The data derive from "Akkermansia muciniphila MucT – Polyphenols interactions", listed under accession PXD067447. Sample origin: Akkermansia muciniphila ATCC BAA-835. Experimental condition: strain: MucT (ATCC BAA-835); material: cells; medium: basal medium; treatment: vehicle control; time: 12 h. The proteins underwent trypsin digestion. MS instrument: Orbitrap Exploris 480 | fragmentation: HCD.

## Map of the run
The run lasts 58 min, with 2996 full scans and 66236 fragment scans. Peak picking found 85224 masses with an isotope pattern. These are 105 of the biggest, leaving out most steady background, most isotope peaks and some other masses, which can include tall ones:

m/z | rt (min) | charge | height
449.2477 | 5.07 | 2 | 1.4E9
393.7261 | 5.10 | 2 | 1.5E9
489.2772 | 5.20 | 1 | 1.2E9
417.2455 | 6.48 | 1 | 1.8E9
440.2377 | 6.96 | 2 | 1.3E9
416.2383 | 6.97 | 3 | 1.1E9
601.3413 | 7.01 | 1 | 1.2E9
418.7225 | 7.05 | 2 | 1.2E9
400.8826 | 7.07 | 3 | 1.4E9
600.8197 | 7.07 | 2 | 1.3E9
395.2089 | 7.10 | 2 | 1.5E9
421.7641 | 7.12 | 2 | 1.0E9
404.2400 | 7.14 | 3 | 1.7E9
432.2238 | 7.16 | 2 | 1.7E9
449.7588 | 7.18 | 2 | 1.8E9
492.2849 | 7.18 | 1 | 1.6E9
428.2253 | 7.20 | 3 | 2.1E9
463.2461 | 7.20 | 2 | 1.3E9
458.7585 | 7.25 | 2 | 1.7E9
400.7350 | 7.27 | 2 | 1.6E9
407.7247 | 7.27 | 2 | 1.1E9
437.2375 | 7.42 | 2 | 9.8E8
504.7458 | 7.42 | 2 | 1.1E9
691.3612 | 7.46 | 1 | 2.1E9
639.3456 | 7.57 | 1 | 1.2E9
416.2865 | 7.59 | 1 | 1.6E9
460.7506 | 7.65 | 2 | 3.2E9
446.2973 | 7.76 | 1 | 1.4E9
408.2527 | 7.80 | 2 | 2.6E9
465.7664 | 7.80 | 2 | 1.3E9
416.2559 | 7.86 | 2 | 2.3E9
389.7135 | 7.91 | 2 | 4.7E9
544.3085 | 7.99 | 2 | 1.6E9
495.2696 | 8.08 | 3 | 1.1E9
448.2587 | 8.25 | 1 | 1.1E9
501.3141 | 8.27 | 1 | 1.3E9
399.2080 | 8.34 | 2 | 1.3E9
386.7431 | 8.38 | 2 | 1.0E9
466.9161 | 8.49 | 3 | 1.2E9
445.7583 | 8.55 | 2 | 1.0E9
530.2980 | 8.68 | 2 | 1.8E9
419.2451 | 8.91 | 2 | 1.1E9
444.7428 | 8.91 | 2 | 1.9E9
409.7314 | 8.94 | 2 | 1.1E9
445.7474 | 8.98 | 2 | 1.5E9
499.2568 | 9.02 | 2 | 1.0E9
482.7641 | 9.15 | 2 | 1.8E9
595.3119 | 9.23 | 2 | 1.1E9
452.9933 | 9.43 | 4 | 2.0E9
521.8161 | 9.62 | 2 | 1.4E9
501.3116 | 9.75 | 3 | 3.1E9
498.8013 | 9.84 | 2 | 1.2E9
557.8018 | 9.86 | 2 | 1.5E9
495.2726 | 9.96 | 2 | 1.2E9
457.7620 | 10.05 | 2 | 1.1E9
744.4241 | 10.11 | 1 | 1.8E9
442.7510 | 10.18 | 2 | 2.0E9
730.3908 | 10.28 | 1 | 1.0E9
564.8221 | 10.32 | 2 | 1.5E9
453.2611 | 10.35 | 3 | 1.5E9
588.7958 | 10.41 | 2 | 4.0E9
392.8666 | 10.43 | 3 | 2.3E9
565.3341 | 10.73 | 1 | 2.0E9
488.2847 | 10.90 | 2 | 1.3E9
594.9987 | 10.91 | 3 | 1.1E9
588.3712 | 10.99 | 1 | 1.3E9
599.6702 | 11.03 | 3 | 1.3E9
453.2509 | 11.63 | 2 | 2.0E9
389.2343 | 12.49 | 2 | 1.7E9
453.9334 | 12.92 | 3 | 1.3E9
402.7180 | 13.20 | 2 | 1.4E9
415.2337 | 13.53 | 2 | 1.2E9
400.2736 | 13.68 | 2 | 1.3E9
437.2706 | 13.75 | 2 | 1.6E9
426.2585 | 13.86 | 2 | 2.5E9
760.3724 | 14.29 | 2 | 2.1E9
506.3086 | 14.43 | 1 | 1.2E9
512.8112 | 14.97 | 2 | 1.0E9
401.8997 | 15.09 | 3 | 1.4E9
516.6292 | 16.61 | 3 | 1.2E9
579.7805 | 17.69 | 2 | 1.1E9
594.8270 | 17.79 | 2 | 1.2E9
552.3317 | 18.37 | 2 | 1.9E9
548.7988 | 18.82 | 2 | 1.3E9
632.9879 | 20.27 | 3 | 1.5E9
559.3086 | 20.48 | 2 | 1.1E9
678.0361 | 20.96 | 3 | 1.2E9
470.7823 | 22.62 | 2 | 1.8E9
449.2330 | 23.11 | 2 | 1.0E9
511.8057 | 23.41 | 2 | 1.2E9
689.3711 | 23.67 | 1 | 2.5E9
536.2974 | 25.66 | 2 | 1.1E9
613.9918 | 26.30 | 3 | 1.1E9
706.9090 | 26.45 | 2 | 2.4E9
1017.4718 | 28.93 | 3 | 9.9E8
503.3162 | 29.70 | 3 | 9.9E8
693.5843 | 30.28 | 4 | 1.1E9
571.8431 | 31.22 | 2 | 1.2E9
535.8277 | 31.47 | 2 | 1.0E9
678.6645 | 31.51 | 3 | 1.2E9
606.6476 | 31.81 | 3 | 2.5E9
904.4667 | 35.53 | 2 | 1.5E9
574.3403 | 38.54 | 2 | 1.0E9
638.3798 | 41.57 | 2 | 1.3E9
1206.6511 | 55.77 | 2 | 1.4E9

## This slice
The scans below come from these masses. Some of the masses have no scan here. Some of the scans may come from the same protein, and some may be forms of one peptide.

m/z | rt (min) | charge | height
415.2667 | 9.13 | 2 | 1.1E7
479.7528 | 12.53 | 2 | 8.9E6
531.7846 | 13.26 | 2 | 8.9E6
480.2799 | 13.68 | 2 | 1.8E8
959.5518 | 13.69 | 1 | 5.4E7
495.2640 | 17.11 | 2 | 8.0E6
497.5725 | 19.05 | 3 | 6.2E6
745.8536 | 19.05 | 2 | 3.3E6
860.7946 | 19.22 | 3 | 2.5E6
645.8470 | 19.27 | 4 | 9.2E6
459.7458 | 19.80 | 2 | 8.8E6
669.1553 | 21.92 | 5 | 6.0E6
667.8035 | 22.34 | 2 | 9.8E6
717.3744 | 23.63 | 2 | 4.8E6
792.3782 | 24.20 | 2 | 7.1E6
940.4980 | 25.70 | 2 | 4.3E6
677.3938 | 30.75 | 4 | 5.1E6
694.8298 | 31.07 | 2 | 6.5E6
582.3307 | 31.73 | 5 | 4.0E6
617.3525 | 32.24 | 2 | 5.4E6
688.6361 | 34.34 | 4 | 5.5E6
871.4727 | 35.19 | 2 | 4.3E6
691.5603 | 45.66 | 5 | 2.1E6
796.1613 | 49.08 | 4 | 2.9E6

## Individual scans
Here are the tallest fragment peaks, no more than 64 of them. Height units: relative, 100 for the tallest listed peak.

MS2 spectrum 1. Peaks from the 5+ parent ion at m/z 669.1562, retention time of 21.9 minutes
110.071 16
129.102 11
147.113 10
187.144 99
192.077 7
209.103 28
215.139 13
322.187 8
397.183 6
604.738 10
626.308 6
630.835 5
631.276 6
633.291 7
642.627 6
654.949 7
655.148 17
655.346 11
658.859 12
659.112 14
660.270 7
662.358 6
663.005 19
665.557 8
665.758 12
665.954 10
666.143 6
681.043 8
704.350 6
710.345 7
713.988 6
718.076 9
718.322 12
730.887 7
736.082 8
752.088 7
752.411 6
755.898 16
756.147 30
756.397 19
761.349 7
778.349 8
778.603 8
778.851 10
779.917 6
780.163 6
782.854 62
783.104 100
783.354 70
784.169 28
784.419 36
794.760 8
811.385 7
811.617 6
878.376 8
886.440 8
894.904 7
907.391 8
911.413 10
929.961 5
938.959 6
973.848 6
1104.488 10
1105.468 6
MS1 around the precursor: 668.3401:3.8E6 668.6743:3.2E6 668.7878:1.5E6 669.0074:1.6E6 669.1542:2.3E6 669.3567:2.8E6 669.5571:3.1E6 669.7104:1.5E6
Best candidate: AHLTATDLHEHRLPTLKENLDRQGSSFVR
Confidence: 0.60
From: Sun protein (Amuc_0561, B2UP28), if the peptide is right
Peak labels: b2 209.103, y28^5+i 655.148, immonium H 110.071, precursor-18^5+i 665.758, y28^5+2i 655.346, precursor-18^5+2i 665.954, precursor-18^5 665.557, b3 322.187, y20^3 794.760, b7 710.345, y28^5 654.949, y25^3 973.848, y12^2 704.350

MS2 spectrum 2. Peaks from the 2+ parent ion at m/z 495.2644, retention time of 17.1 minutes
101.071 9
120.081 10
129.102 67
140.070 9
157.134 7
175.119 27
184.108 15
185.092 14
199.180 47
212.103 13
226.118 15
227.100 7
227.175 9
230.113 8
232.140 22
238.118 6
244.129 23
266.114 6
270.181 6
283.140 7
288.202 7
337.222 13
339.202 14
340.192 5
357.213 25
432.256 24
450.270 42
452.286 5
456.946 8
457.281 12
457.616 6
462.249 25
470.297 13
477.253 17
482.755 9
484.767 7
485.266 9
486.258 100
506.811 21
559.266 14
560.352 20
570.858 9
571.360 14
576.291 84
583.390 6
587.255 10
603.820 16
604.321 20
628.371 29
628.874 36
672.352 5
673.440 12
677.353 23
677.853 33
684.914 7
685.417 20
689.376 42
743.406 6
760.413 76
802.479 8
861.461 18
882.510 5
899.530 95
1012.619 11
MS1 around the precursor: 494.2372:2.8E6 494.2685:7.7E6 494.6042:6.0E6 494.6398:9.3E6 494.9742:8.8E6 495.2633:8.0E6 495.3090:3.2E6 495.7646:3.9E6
Best candidate: QTALNC(pam)LR
Confidence: 0.90
From: Sun protein (Amuc_0561, B2UP28)
Peak labels: precursor-18^2 486.258, y4 576.291, y6 760.413, y5 689.376, y1 175.119, y3 462.249, y7 861.461, y4-17 559.266, b2-18 212.103, a1 101.071, b2 230.113, b3-18 283.140, y2 288.202, y5-17 672.352

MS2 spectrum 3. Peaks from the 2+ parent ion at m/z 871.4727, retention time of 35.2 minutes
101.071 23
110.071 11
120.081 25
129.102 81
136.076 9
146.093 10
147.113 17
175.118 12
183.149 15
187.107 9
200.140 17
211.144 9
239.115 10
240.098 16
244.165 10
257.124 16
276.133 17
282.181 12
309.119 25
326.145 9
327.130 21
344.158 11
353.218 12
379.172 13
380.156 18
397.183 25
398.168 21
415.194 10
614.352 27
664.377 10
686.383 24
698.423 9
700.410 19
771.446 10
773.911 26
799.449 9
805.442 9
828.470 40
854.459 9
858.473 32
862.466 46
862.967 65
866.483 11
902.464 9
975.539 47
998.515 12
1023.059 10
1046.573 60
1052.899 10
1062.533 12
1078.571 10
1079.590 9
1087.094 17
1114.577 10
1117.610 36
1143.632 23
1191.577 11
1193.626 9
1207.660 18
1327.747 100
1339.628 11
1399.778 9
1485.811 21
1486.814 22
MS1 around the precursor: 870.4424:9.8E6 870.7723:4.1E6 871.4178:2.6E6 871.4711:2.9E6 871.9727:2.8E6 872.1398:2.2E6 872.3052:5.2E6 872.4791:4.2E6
Best candidate: QQSAPLAAFGAGALNVAR
Confidence: 0.99
From: Replication restart protein PriA (priA, B2ULA1)
Peak labels: y14 1327.747, precursor-18^2+i 862.967, y11 1046.573, y10 975.539, precursor-18^2 862.466, y9 828.470, y12 1117.610, b4-18 397.183, immonium F 120.081, a1 101.071, y16+i 1486.814, y16 1485.811, b3-17 327.130, b4-17 398.168, y7 700.410, int AFG 276.133, b2 257.124, b2-17 240.098, int PL-28 183.149, int APL 282.181, int APLA 353.218, y1 175.118, b3 344.158, b4 415.194, y14^2 664.377, y8 771.446, b2-18 239.115, b3-18 326.145, int PL 211.144

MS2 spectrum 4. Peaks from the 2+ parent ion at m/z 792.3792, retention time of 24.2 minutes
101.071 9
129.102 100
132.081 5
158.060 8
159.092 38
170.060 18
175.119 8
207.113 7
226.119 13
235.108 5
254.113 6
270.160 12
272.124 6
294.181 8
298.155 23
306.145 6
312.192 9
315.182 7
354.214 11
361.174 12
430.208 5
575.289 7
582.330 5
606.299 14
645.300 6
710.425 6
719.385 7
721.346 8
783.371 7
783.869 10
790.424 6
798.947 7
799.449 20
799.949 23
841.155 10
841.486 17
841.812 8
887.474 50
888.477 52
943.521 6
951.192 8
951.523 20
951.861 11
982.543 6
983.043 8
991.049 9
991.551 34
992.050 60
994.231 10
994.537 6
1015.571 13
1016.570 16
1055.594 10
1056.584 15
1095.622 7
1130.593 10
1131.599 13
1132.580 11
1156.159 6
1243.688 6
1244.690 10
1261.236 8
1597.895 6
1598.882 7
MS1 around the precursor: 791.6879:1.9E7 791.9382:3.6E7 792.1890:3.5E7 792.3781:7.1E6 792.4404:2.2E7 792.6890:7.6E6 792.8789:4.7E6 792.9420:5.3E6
Best candidate: SFAETLVDREC(pam)SR
Confidence: 0.35
From: Sun protein (Amuc_0561, B2UP28), if the peptide is right
Peak labels: precursor-17^2 783.869, y1 175.119, y5 721.346, precursor-18^2 783.371, y9^2 575.289, a2 207.113, b3 306.145, b2 235.108

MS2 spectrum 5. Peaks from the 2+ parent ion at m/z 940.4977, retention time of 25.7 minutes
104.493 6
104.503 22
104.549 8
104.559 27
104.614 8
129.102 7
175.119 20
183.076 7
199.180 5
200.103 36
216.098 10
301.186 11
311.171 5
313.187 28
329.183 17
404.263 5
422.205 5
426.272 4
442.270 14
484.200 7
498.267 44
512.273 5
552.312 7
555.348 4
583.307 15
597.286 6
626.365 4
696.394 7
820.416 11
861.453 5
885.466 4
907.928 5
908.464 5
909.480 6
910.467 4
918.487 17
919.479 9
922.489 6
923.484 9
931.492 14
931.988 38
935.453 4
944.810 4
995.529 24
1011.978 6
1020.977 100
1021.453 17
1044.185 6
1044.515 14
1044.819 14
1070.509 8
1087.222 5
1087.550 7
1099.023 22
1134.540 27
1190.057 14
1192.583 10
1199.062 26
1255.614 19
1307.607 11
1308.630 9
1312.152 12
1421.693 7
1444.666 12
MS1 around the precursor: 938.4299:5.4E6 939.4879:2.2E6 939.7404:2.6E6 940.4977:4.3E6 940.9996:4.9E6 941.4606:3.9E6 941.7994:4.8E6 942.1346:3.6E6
Best candidate: NTLILNTDGTREIYTR
Confidence: 0.90
From: Lipocalin-like domain-containing protein (Amuc_1202, B2URE2)
Peak labels: y8^2 498.267, precursor-17^2 931.988, y8 995.529, y1 175.119, b3 329.183, precursor-18^2 931.492, b4 442.270, a3 301.186, y6-17 820.416, b2 216.098, y11-17 1308.630, y12-17 1421.693, y4 552.312, y3-17 422.205, b3-18 311.171, b8 885.466, b5 555.348
Probably mixed in: AQLIEAGVPEEQIHDSGLDTAEDTKR, 3+, precursor 941.47. Ions: b2 200.103, b3 313.187, y3 404.263, b4 426.272, y11 1192.583, y12 1307.607, y13 1444.666

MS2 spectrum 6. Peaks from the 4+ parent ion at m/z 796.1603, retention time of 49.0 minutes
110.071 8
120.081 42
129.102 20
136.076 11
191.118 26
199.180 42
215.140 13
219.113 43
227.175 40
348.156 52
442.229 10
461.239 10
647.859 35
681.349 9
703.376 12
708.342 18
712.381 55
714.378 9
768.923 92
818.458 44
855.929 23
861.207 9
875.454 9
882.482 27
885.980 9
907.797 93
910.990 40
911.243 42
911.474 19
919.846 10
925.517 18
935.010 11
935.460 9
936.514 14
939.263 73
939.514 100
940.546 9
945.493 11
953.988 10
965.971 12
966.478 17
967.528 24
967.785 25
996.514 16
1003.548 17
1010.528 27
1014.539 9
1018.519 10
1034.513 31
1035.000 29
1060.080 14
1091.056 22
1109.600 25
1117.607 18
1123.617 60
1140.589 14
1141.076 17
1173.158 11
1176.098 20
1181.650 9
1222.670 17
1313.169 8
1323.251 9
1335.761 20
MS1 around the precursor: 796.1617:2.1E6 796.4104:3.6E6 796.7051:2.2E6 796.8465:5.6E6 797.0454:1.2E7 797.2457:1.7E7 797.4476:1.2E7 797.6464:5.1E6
Best candidate: FAELPSSVAVLHSLLSDGERFDEWHAIR
Confidence: 0.90
From: Replication restart protein PriA (priA, B2ULA1)
Peak labels: y24^3 907.797, b3 348.156, b2 219.113, immonium F 120.081, y17^2 1034.513, a2 191.118, y18^2 1091.056, y20^2 1176.098, y11^2 708.342, y16^2+i 966.478, y19^2 1140.589, y16^2 965.971, y25^3 945.493, int PSSVA 442.229, b4 461.239, y23^3 875.454, immonium H 110.071

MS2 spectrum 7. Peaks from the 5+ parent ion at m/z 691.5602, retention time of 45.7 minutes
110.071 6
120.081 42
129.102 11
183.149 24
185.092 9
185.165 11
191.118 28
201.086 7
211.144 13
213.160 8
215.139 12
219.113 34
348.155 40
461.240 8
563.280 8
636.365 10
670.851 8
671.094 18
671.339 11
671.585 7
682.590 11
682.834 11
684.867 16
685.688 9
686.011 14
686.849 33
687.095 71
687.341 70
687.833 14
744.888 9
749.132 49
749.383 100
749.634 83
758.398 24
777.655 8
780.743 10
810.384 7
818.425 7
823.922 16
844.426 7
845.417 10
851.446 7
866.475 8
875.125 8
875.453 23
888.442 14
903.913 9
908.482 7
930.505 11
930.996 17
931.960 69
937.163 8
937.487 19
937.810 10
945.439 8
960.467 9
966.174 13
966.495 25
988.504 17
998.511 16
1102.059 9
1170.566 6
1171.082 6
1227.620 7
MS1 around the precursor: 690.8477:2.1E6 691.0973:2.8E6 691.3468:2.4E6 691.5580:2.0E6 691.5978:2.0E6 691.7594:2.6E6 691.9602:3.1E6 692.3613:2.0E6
Compared with scan 6, the neutral mass is about 272.15 Da heavier. Shared peaks include scan 6's b2, b3 and b4. Moved by the same mass, divided by the ion's charge: that scan's y11^2 to 844.426 (y14^2 here), y16^2 to 1102.059 (y19^2 here), y17^2 to 1170.566 (y20^2 here), y23^3 to 966.174 (y26^3 here), y24^3 to 998.511 (y27^3 here).
Best candidate: FAELPSSVAVLHSLLSDGERFDEWHAIRSGK
Confidence: 0.90
From: Replication restart protein PriA (priA, B2ULA1)
Peak labels: immonium F 120.081, b3 348.155, b2 219.113, a2 191.118, y23^3+i 875.453, y8-17 937.487, y27^3 998.511, y26^3 966.174, y1-18 129.102, y19^2 1102.059, b4 461.240, y25^3 937.163, y16^2 945.439, y23^3 875.125, y14^3 563.280, y21^3 818.425, y22^3 851.446, y14^2 844.426, y20^2 1170.566, immonium H 110.071

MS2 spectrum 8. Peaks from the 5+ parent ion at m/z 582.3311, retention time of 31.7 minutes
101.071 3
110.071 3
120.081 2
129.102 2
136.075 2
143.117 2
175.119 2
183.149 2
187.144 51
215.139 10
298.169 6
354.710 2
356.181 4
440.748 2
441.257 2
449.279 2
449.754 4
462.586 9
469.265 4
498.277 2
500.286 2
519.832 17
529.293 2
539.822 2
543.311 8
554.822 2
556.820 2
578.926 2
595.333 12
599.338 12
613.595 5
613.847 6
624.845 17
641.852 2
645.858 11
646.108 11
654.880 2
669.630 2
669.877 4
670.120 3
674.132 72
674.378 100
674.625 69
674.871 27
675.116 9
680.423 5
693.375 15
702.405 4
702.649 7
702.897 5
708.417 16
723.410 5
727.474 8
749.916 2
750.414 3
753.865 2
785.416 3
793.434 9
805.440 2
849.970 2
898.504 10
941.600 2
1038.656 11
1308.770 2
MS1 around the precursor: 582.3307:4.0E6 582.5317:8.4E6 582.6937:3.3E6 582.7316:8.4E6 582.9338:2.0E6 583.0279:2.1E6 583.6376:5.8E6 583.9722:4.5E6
Best candidate: TILEEREKLPLSIHYSTPAWLVRR
Confidence: 0.90
From: Sun protein (Amuc_0561, B2UP28)
Peak labels: a2 187.144, y10^2 624.845, y11^2 693.375, y15^3 599.338, b2 215.139, y15^2 898.504, y11^3 462.586, y13^2 793.434, y9^2 543.311, immonium H 110.071, y12^2+i 750.414, y1 175.119, y12^2 749.916, y14^2 849.970, precursor-17^5 578.926, y13^3 529.293, b9^2 556.820, immonium Y 136.075, y7^2 449.279

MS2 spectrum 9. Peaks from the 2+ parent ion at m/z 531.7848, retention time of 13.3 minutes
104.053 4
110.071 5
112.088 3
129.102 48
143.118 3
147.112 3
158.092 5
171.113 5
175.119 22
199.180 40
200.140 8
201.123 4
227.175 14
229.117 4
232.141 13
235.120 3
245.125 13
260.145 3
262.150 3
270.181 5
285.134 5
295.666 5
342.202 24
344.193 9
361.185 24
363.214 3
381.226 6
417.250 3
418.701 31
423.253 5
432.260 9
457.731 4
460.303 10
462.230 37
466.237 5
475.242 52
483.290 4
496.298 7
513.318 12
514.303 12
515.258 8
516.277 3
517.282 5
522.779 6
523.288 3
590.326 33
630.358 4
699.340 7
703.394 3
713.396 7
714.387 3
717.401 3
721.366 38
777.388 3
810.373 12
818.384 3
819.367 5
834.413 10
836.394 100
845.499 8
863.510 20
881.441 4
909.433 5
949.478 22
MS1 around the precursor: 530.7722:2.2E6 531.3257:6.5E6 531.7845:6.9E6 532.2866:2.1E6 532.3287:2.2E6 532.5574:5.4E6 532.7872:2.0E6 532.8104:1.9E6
Best candidate: ILDMKTEGR
Confidence: 0.99
From: Replication restart protein PriA (priA, B2ULA1)
Peak labels: y7 836.394, y8^2 475.242, a2 199.180, y6 721.366, y4 462.230, y5 590.326, y7^2 418.701, y3 361.185, b3 342.202, y1 175.119, y8 949.478, b2 227.175, y2 232.141, precursor-18^2 522.779, y7-17 819.367, y8-18^2 466.237, y5^2 295.666, y1-17 158.092, int LD 229.117, immonium M 104.053, int LD-28 201.123, int MK 260.145, y7-18 818.384, immonium R-17 112.088

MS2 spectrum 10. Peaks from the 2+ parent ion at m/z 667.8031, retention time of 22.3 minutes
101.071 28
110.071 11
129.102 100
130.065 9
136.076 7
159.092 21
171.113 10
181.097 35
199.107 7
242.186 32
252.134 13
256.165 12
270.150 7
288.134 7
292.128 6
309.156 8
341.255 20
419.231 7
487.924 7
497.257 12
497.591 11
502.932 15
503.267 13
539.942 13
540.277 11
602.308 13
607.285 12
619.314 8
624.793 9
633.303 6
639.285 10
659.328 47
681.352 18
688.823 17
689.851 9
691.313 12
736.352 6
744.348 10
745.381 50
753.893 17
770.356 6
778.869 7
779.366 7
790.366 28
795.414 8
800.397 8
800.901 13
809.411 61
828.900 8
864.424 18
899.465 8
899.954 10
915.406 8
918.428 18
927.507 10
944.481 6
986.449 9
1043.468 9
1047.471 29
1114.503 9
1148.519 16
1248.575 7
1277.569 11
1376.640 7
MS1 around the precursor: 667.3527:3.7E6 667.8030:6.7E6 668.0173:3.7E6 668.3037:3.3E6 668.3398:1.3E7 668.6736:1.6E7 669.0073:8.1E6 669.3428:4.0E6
Best candidate: WTEQMGPQMAR
Confidence: 0.99
From: Sun protein (Amuc_0561, B2UP28)
Peak labels: y6 659.328, y9 1047.471, y7 790.366, immonium Q 101.071, immonium W 159.092, y8 918.428, y10 1148.519, y5 602.308, b2 288.134

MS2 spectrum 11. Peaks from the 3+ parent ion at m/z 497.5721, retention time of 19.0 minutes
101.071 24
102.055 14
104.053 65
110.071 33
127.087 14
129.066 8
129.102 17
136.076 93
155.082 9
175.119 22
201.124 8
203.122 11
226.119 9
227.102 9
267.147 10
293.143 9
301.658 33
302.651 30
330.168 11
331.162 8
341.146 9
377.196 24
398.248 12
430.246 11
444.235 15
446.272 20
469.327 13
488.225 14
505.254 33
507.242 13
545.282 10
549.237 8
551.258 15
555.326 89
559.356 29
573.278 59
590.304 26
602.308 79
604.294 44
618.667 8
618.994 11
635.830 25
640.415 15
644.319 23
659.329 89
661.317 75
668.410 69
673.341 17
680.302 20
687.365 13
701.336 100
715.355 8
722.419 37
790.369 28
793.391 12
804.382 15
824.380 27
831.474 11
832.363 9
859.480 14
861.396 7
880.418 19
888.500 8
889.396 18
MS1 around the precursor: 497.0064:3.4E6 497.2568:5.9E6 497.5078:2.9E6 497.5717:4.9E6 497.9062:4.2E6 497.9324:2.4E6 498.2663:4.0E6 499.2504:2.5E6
Relative to scan 10, this peptide measures about 156.10 Da heavier. Shared peaks include scan 10's y5, y6 and y7. Shifted by that mass: scan 10's b2 to 444.235 (b3 here).
Best candidate: RWTEQMGPQMAR
Confidence: 0.99
From: Sun protein (Amuc_0561, B2UP28)
Peak labels: b5 701.336, y6 659.329, y5 602.308, immonium M 104.053, b4 573.278, y5^2 301.658, y4 505.254, y7 790.369, y3 377.196, immonium Q 101.071, y1 175.119, b7 889.396, a5 673.341, b3 444.235, y4-17 488.225, immonium E 102.055, y6^2 330.168, a4 545.282, y5-17^2 293.143
Probably mixed in: GRIVEIYGPESSGK, 3+, precursor 497.93. Ions: y5 507.242, b5 555.326, y6 604.294, y7 661.317, b6 668.410, y8 824.380, b7 831.474

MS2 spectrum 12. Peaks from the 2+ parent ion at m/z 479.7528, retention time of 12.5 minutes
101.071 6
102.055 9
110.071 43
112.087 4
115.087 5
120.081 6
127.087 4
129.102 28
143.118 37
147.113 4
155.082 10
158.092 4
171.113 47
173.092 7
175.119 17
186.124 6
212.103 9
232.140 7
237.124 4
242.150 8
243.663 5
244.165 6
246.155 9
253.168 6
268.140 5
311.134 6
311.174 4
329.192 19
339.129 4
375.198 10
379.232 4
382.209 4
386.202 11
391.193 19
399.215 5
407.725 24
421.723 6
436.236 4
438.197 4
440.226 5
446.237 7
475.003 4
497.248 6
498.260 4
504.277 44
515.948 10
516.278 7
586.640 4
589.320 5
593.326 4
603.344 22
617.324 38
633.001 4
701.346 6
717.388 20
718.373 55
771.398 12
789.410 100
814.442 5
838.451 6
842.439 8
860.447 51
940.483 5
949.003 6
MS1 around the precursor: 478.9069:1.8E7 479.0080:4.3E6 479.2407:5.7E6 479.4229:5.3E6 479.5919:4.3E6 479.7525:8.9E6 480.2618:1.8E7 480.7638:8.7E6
Best candidate: SGPNVISER
Confidence: 0.75
Also possible: SGPNVLSER (prob. 0.20)
Mass alone cannot separate the I and L versions.
From: Replication restart protein PriA (priA, B2ULA1)
Peak labels (best match): y4 504.277, y7^2 407.725, y5 603.344, y6 717.388, y3 391.193, y1 175.119, immonium E 102.055, y7 814.442, y7-17^2 399.215, b5-17 438.197, y1-17 158.092, b4-17 339.129, y8^2 436.236, int PNV 311.174, immonium R-17 112.087

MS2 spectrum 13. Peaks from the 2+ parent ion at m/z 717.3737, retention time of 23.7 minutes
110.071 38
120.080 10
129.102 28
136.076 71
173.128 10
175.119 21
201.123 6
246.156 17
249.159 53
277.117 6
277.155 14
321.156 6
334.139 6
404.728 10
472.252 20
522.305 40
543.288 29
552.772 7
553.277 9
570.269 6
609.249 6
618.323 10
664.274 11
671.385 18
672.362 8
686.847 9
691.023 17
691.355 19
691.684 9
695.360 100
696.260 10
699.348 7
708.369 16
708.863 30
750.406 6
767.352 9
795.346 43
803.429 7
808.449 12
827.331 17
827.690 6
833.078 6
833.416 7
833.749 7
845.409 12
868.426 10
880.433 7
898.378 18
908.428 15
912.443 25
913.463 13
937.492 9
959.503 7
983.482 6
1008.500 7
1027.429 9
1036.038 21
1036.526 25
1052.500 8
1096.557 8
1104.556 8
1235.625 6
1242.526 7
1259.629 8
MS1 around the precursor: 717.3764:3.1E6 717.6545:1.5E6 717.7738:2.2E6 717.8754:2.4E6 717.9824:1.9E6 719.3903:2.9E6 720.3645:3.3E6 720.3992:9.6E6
Best candidate: TPAREELDALYR
Confidence: 0.99
From: Replication restart protein PriA (priA, B2ULA1)
Peak labels: immonium Y 136.076, y4 522.305, precursor-17^2 708.863, b8 912.443, y1 175.119, precursor-18^2 708.369, y10^2 618.323, b10 1096.557, b11 1259.629, y8 1008.500, y2-17 321.156, b9 983.482, y10 1235.625, y6 750.406

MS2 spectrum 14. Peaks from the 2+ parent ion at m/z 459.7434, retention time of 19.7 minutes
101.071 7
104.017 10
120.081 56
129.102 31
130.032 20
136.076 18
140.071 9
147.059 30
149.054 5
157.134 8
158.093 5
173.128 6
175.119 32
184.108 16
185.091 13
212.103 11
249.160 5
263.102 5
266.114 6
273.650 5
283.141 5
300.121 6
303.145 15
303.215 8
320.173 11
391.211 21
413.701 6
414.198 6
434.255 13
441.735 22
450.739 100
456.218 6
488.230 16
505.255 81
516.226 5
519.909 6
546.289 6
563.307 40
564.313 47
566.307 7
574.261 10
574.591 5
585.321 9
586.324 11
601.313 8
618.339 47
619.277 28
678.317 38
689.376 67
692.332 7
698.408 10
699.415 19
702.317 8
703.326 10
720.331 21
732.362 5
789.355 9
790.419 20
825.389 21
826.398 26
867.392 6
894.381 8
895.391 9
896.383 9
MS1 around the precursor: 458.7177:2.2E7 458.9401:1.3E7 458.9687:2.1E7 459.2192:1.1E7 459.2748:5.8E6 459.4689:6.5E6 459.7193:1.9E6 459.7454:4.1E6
Relative to scan 2, this peptide measures about 71.04 Da lighter. The peaks in common include scan 2's y1. Moved by the same mass: scan 2's y3 to 391.211, y4 to 505.255, y5 to 618.339, y6 to 689.376, y7 to 790.419.
Best candidate: QTALNCLR
Confidence: 0.99
From: Sun protein (Amuc_0561, B2UP28)
Peak labels: precursor-18^2 450.739, y4 505.255, y6 689.376, y5 618.339, y1 175.119, y3 391.211, y7 790.419, y4-17 488.230, b2-18 212.103, y5-17 601.313, a1 101.071, b3-18 283.141, y1-17 158.093

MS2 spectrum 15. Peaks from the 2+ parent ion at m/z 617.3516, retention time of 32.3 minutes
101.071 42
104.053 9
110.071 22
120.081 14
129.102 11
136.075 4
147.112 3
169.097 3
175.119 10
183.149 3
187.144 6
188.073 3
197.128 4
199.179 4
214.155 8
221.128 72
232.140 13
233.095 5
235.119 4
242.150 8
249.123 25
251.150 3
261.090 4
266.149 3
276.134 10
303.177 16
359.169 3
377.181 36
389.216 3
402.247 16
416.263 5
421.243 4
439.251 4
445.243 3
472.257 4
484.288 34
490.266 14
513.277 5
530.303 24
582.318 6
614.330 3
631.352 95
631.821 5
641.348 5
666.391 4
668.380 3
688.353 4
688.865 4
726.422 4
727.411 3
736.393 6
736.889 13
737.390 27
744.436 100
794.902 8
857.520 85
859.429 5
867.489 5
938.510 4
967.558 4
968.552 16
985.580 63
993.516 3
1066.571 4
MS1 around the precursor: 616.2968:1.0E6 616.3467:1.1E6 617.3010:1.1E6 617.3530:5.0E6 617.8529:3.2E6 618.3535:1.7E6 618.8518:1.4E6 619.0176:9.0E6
Best candidate: TFQLLTQVAGR
Confidence: 0.99
From: Replication restart protein PriA (priA, B2ULA1)
Peak labels: y7 744.436, y6 631.352, y8 857.520, a2 221.128, y9 985.580, immonium Q 101.071, b3 377.181, y9-18^2 484.288, b2 249.123, y5 530.303, y4 402.247, y9-17 968.552, y3 303.177, b4 490.266, immonium F 120.081, y2 232.140, y1 175.119, int FQ 276.134, int QL 242.150, int QL-28 214.155, y5-17 513.277, b4-18 472.257, y7-18 726.422, int FQL 389.216, y6-17 614.330, y7-17 727.411, b3-18 359.169

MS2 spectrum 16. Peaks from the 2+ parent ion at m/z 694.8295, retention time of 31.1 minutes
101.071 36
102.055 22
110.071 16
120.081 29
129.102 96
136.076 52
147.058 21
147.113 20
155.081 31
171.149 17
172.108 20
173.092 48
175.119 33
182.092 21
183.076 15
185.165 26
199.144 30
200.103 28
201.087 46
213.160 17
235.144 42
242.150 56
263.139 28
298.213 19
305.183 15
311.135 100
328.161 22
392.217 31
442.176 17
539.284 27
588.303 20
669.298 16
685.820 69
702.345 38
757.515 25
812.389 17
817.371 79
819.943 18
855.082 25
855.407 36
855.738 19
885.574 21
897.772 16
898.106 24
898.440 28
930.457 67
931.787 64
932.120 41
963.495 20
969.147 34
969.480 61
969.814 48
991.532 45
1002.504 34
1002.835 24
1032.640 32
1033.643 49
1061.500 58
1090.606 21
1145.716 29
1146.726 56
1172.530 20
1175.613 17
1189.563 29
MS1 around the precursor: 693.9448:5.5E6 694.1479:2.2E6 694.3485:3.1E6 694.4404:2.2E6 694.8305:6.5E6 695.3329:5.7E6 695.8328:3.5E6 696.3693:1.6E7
Best candidate: QAQMLDYFSSAK
Confidence: 0.99
From: Replication restart protein PriA (priA, B2ULA1)
Peak labels: b3-17 311.135, y1-18 129.102, y7 817.371, precursor-18^2 685.820, y8 930.457, y9 1061.500, immonium Y 136.076, y6 702.345, a1 101.071, y4 392.217, y10 1189.563, immonium F 120.081, b2 200.103, y5 539.284, b3 328.161, b2-18 182.092, y10-17 1172.530, a2 172.108, y1 147.113, b4-17 442.176, b6-18 669.298, b2-17 183.076, y3 305.183

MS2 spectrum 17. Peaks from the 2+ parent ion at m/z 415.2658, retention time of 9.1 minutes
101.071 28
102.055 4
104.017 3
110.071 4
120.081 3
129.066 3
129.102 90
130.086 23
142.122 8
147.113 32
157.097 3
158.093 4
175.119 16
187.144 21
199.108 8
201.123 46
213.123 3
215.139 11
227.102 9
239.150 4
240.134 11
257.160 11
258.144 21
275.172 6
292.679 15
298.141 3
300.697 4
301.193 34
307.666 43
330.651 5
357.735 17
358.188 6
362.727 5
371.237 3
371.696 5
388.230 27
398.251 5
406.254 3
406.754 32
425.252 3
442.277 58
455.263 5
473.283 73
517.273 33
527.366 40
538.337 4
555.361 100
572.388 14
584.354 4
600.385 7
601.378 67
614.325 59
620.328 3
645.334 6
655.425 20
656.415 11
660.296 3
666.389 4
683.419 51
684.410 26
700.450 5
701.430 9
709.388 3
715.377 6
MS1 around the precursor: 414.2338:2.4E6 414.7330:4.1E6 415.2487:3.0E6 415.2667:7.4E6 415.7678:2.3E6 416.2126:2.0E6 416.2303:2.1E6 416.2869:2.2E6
Best candidate: RLTALQK
Confidence: 0.99
From: Sun protein (Amuc_0561, B2UP28)
Peak labels: b5 555.361, y1-18 129.102, b4 442.277, b6 683.419, a5 527.366, precursor-17^2 406.754, y1 147.113, immonium Q 101.071, y1-17 130.086, y2-17 258.144, a6 655.425, y2-18 257.160, y2 275.172, b5-17 538.337, b6-17 666.389, b4-17 425.252, b3 371.237

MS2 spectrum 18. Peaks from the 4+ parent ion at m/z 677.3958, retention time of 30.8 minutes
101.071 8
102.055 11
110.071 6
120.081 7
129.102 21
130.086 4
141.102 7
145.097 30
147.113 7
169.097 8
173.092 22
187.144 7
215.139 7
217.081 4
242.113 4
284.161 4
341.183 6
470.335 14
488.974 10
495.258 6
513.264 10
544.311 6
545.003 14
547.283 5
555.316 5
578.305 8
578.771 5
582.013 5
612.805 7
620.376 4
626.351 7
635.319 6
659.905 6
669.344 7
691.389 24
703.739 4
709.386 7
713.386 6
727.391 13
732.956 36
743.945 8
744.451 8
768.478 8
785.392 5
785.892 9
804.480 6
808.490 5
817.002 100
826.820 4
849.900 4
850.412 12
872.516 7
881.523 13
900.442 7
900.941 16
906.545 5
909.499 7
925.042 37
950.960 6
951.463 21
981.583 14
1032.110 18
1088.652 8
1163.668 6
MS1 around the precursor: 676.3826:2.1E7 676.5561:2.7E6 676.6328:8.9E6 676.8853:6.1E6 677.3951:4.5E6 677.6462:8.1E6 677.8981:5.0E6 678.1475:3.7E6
Best candidate: TATGTVLTLSEPAPAWKDRLKPILK
Confidence: 0.99
From: Replication restart protein PriA (priA, B2ULA1)
Peak labels: y14^2 817.002, y16^2 925.042, y12^2 732.956, a2 145.097, b2 173.092, y1-18 129.102, y18^2 1032.110, y14^3 545.003, y4 470.335, y17^2 981.583, y15^2 881.523, immonium E 102.055, y12^3 488.974, b6-18 513.264, y19^2 1088.652, y13^2 768.478, int PA 169.097, y1 147.113, y15-18^2 872.516, int PA-28 141.102, b7-18 626.351, y3^2 187.144, int LT 215.139, y14-17^2 808.490, int SE 217.081, y1-17 130.086

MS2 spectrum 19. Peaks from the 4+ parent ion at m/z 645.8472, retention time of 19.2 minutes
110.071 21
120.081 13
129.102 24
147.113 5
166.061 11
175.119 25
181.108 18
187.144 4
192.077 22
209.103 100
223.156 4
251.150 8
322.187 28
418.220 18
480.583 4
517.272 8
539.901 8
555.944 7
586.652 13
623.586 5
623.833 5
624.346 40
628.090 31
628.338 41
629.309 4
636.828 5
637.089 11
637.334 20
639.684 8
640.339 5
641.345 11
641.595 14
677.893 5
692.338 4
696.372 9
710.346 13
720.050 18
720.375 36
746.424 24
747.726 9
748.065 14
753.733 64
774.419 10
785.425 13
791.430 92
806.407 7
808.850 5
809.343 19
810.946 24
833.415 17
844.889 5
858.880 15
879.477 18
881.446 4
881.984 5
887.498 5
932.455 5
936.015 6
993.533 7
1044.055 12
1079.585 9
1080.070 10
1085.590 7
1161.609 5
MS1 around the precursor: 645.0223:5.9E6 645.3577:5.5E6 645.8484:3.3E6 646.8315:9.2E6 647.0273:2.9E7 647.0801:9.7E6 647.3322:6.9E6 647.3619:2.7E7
Best candidate: AHLTATDLHEHRLPTLKENLDR
Confidence: 0.99
From: Sun protein (Amuc_0561, B2UP28)
Peak labels: b2 209.103, y20^3 791.430, y19^3 753.733, y21^4+i 628.338, y15^3 624.346, y21^4 628.090, b3 322.187, y1 175.119, y13^2 810.946, y12^2 746.424, immonium H 110.071, a2 181.108, y14^2 879.477, y18^3 720.050, precursor-17^4 641.595, b7 710.346, y14^3 586.652, y17^2 1044.055, precursor-18^4 641.345, y6 774.419, y17^3 696.372, y18^2 1079.585, y4 517.272, int HL 251.150, y9 1085.590, y16^2 993.533, y15^2 936.015, y11^2 677.893, y7 887.498, b7-18 692.338, int HL-28 223.156

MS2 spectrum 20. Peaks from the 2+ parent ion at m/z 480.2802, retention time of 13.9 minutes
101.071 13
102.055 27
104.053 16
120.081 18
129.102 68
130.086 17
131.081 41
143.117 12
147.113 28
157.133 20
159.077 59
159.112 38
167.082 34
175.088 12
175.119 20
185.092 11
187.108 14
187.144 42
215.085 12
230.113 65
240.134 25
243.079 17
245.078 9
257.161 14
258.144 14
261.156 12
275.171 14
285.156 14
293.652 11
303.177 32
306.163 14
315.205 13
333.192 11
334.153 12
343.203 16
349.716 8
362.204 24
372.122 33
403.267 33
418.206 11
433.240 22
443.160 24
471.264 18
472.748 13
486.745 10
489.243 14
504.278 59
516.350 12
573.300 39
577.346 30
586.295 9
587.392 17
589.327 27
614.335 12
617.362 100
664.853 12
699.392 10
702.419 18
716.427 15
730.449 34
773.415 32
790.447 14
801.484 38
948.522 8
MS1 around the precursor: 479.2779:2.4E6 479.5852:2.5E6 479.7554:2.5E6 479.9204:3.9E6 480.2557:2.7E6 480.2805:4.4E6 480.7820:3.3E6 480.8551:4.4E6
Best candidate: SAAIIAATGGK
Confidence: 0.99
From: Sun protein (Amuc_0561, B2UP28)
Peak labels: y7 617.362, y1-18 129.102, b3 230.113, b2 159.077, y6 504.278, a2 131.081, y9 801.484, y8 730.449, y1 147.113, y4 362.204, y5 433.240, y1-17 130.086, y2-17 187.108, y3 261.156

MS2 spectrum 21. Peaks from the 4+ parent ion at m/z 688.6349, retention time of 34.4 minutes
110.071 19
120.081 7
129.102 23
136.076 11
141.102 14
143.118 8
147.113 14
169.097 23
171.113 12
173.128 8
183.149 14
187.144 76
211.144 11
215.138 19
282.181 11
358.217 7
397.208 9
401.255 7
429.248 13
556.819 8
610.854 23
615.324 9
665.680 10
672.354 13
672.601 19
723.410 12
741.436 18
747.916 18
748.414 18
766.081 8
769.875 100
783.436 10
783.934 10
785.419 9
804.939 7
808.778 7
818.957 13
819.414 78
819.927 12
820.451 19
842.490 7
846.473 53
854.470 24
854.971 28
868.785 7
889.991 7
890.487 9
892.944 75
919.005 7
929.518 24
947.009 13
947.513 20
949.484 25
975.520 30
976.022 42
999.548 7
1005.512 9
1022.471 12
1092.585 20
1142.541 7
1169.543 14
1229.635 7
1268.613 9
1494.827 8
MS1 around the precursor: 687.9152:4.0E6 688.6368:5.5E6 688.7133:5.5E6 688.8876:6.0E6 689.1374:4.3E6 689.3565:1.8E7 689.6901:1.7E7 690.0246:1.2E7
Against scan 8, the neutral mass is about 156.11 Da lighter. Recurring here: that scan's b2 and b9^2. Moved by the same mass, divided by the ion's charge: that scan's y11^2 to 615.324 (y10^2 here), y15^2 to 820.451 (y14^2 here).
Best candidate: TILEEREKLPLSIHYSTPAWLVR
Confidence: 0.90
From: Sun protein (Amuc_0561, B2UP28)
Peak labels: a2 187.144, y21^3 846.473, y8 929.518, y9 1092.585, b16-17^2+i 947.513, immonium H 110.071, y14^2 820.451, b2 215.138, y6 741.436, b16-17^2 947.009, immonium Y 136.076, y10^2 615.324, b9^2 556.819, y10 1229.635, b8 999.548, y7 842.490, y20^3 808.778
Probably mixed in: APIFVGGGVVFGPRPCDYSK, 3+, precursor 689.36. Ions: y1 147.113, b2 169.097, b3 282.181, y3 397.208, b4 429.248, y9 1022.471, y10 1169.543, y11 1268.613

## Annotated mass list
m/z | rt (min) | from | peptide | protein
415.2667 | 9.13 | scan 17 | RLTALQK | Sun protein (B2UP28)
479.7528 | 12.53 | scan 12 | SGPNVISER (I or L uncertain) | priA
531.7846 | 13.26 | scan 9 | ILDMKTEGR | priA
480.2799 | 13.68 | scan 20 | SAAIIAATGGK | Sun protein (B2UP28)
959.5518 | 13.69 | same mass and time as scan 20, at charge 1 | SAAIIAATGGK | Sun protein (B2UP28)
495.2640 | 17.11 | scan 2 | QTALNC(pam)LR | Sun protein (B2UP28)
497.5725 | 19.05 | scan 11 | RWTEQMGPQMAR | Sun protein (B2UP28)
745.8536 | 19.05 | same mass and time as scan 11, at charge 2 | RWTEQMGPQMAR | Sun protein (B2UP28)
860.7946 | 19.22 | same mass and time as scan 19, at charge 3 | AHLTATDLHEHRLPTLKENLDR | Sun protein (B2UP28)
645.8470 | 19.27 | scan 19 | AHLTATDLHEHRLPTLKENLDR | Sun protein (B2UP28)
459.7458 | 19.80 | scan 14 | QTALNCLR | Sun protein (B2UP28)
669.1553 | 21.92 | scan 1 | AHLTATDLHEHRLPTLKENLDRQGSSFVR (uncertain) | Sun protein (B2UP28), if the peptide is right
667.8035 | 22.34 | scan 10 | WTEQMGPQMAR | Sun protein (B2UP28)
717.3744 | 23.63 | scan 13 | TPAREELDALYR | priA
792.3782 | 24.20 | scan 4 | SFAETLVDREC(pam)SR (only a guess) | Sun protein (B2UP28), if the peptide is right
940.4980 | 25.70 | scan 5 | NTLILNTDGTREIYTR | Lipocalin-like domain-containing protein (B2URE2)
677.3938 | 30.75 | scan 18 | TATGTVLTLSEPAPAWKDRLKPILK | priA
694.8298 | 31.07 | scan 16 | QAQMLDYFSSAK | priA
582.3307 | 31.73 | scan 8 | TILEEREKLPLSIHYSTPAWLVRR | Sun protein (B2UP28)
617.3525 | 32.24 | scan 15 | TFQLLTQVAGR | priA
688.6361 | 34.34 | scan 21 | TILEEREKLPLSIHYSTPAWLVR | Sun protein (B2UP28)
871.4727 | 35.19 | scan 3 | QQSAPLAAFGAGALNVAR | priA
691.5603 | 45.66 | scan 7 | FAELPSSVAVLHSLLSDGERFDEWHAIRSGK | priA
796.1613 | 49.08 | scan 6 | FAELPSSVAVLHSLLSDGERFDEWHAIR | priA

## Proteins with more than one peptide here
- Scans 2, 8, 10, 11, 14, 17, 19, 20 and 21: 8 peptides of Sun protein (Amuc_0561, B2UP28). These scans cover residues 10-17, 127-161, 249-281 and 338-344 of its 412 residues. Scans 1 and 4 may belong here too.
- Scans 3, 6, 7, 9, 12, 13, 15, 16 and 18: 9 peptides of Replication restart protein PriA (priA, B2ULA1). These scans cover residues 41-65, 122-133, 138-167, 272-302, 397-405, 408-416 and 584-594 of its 738 residues.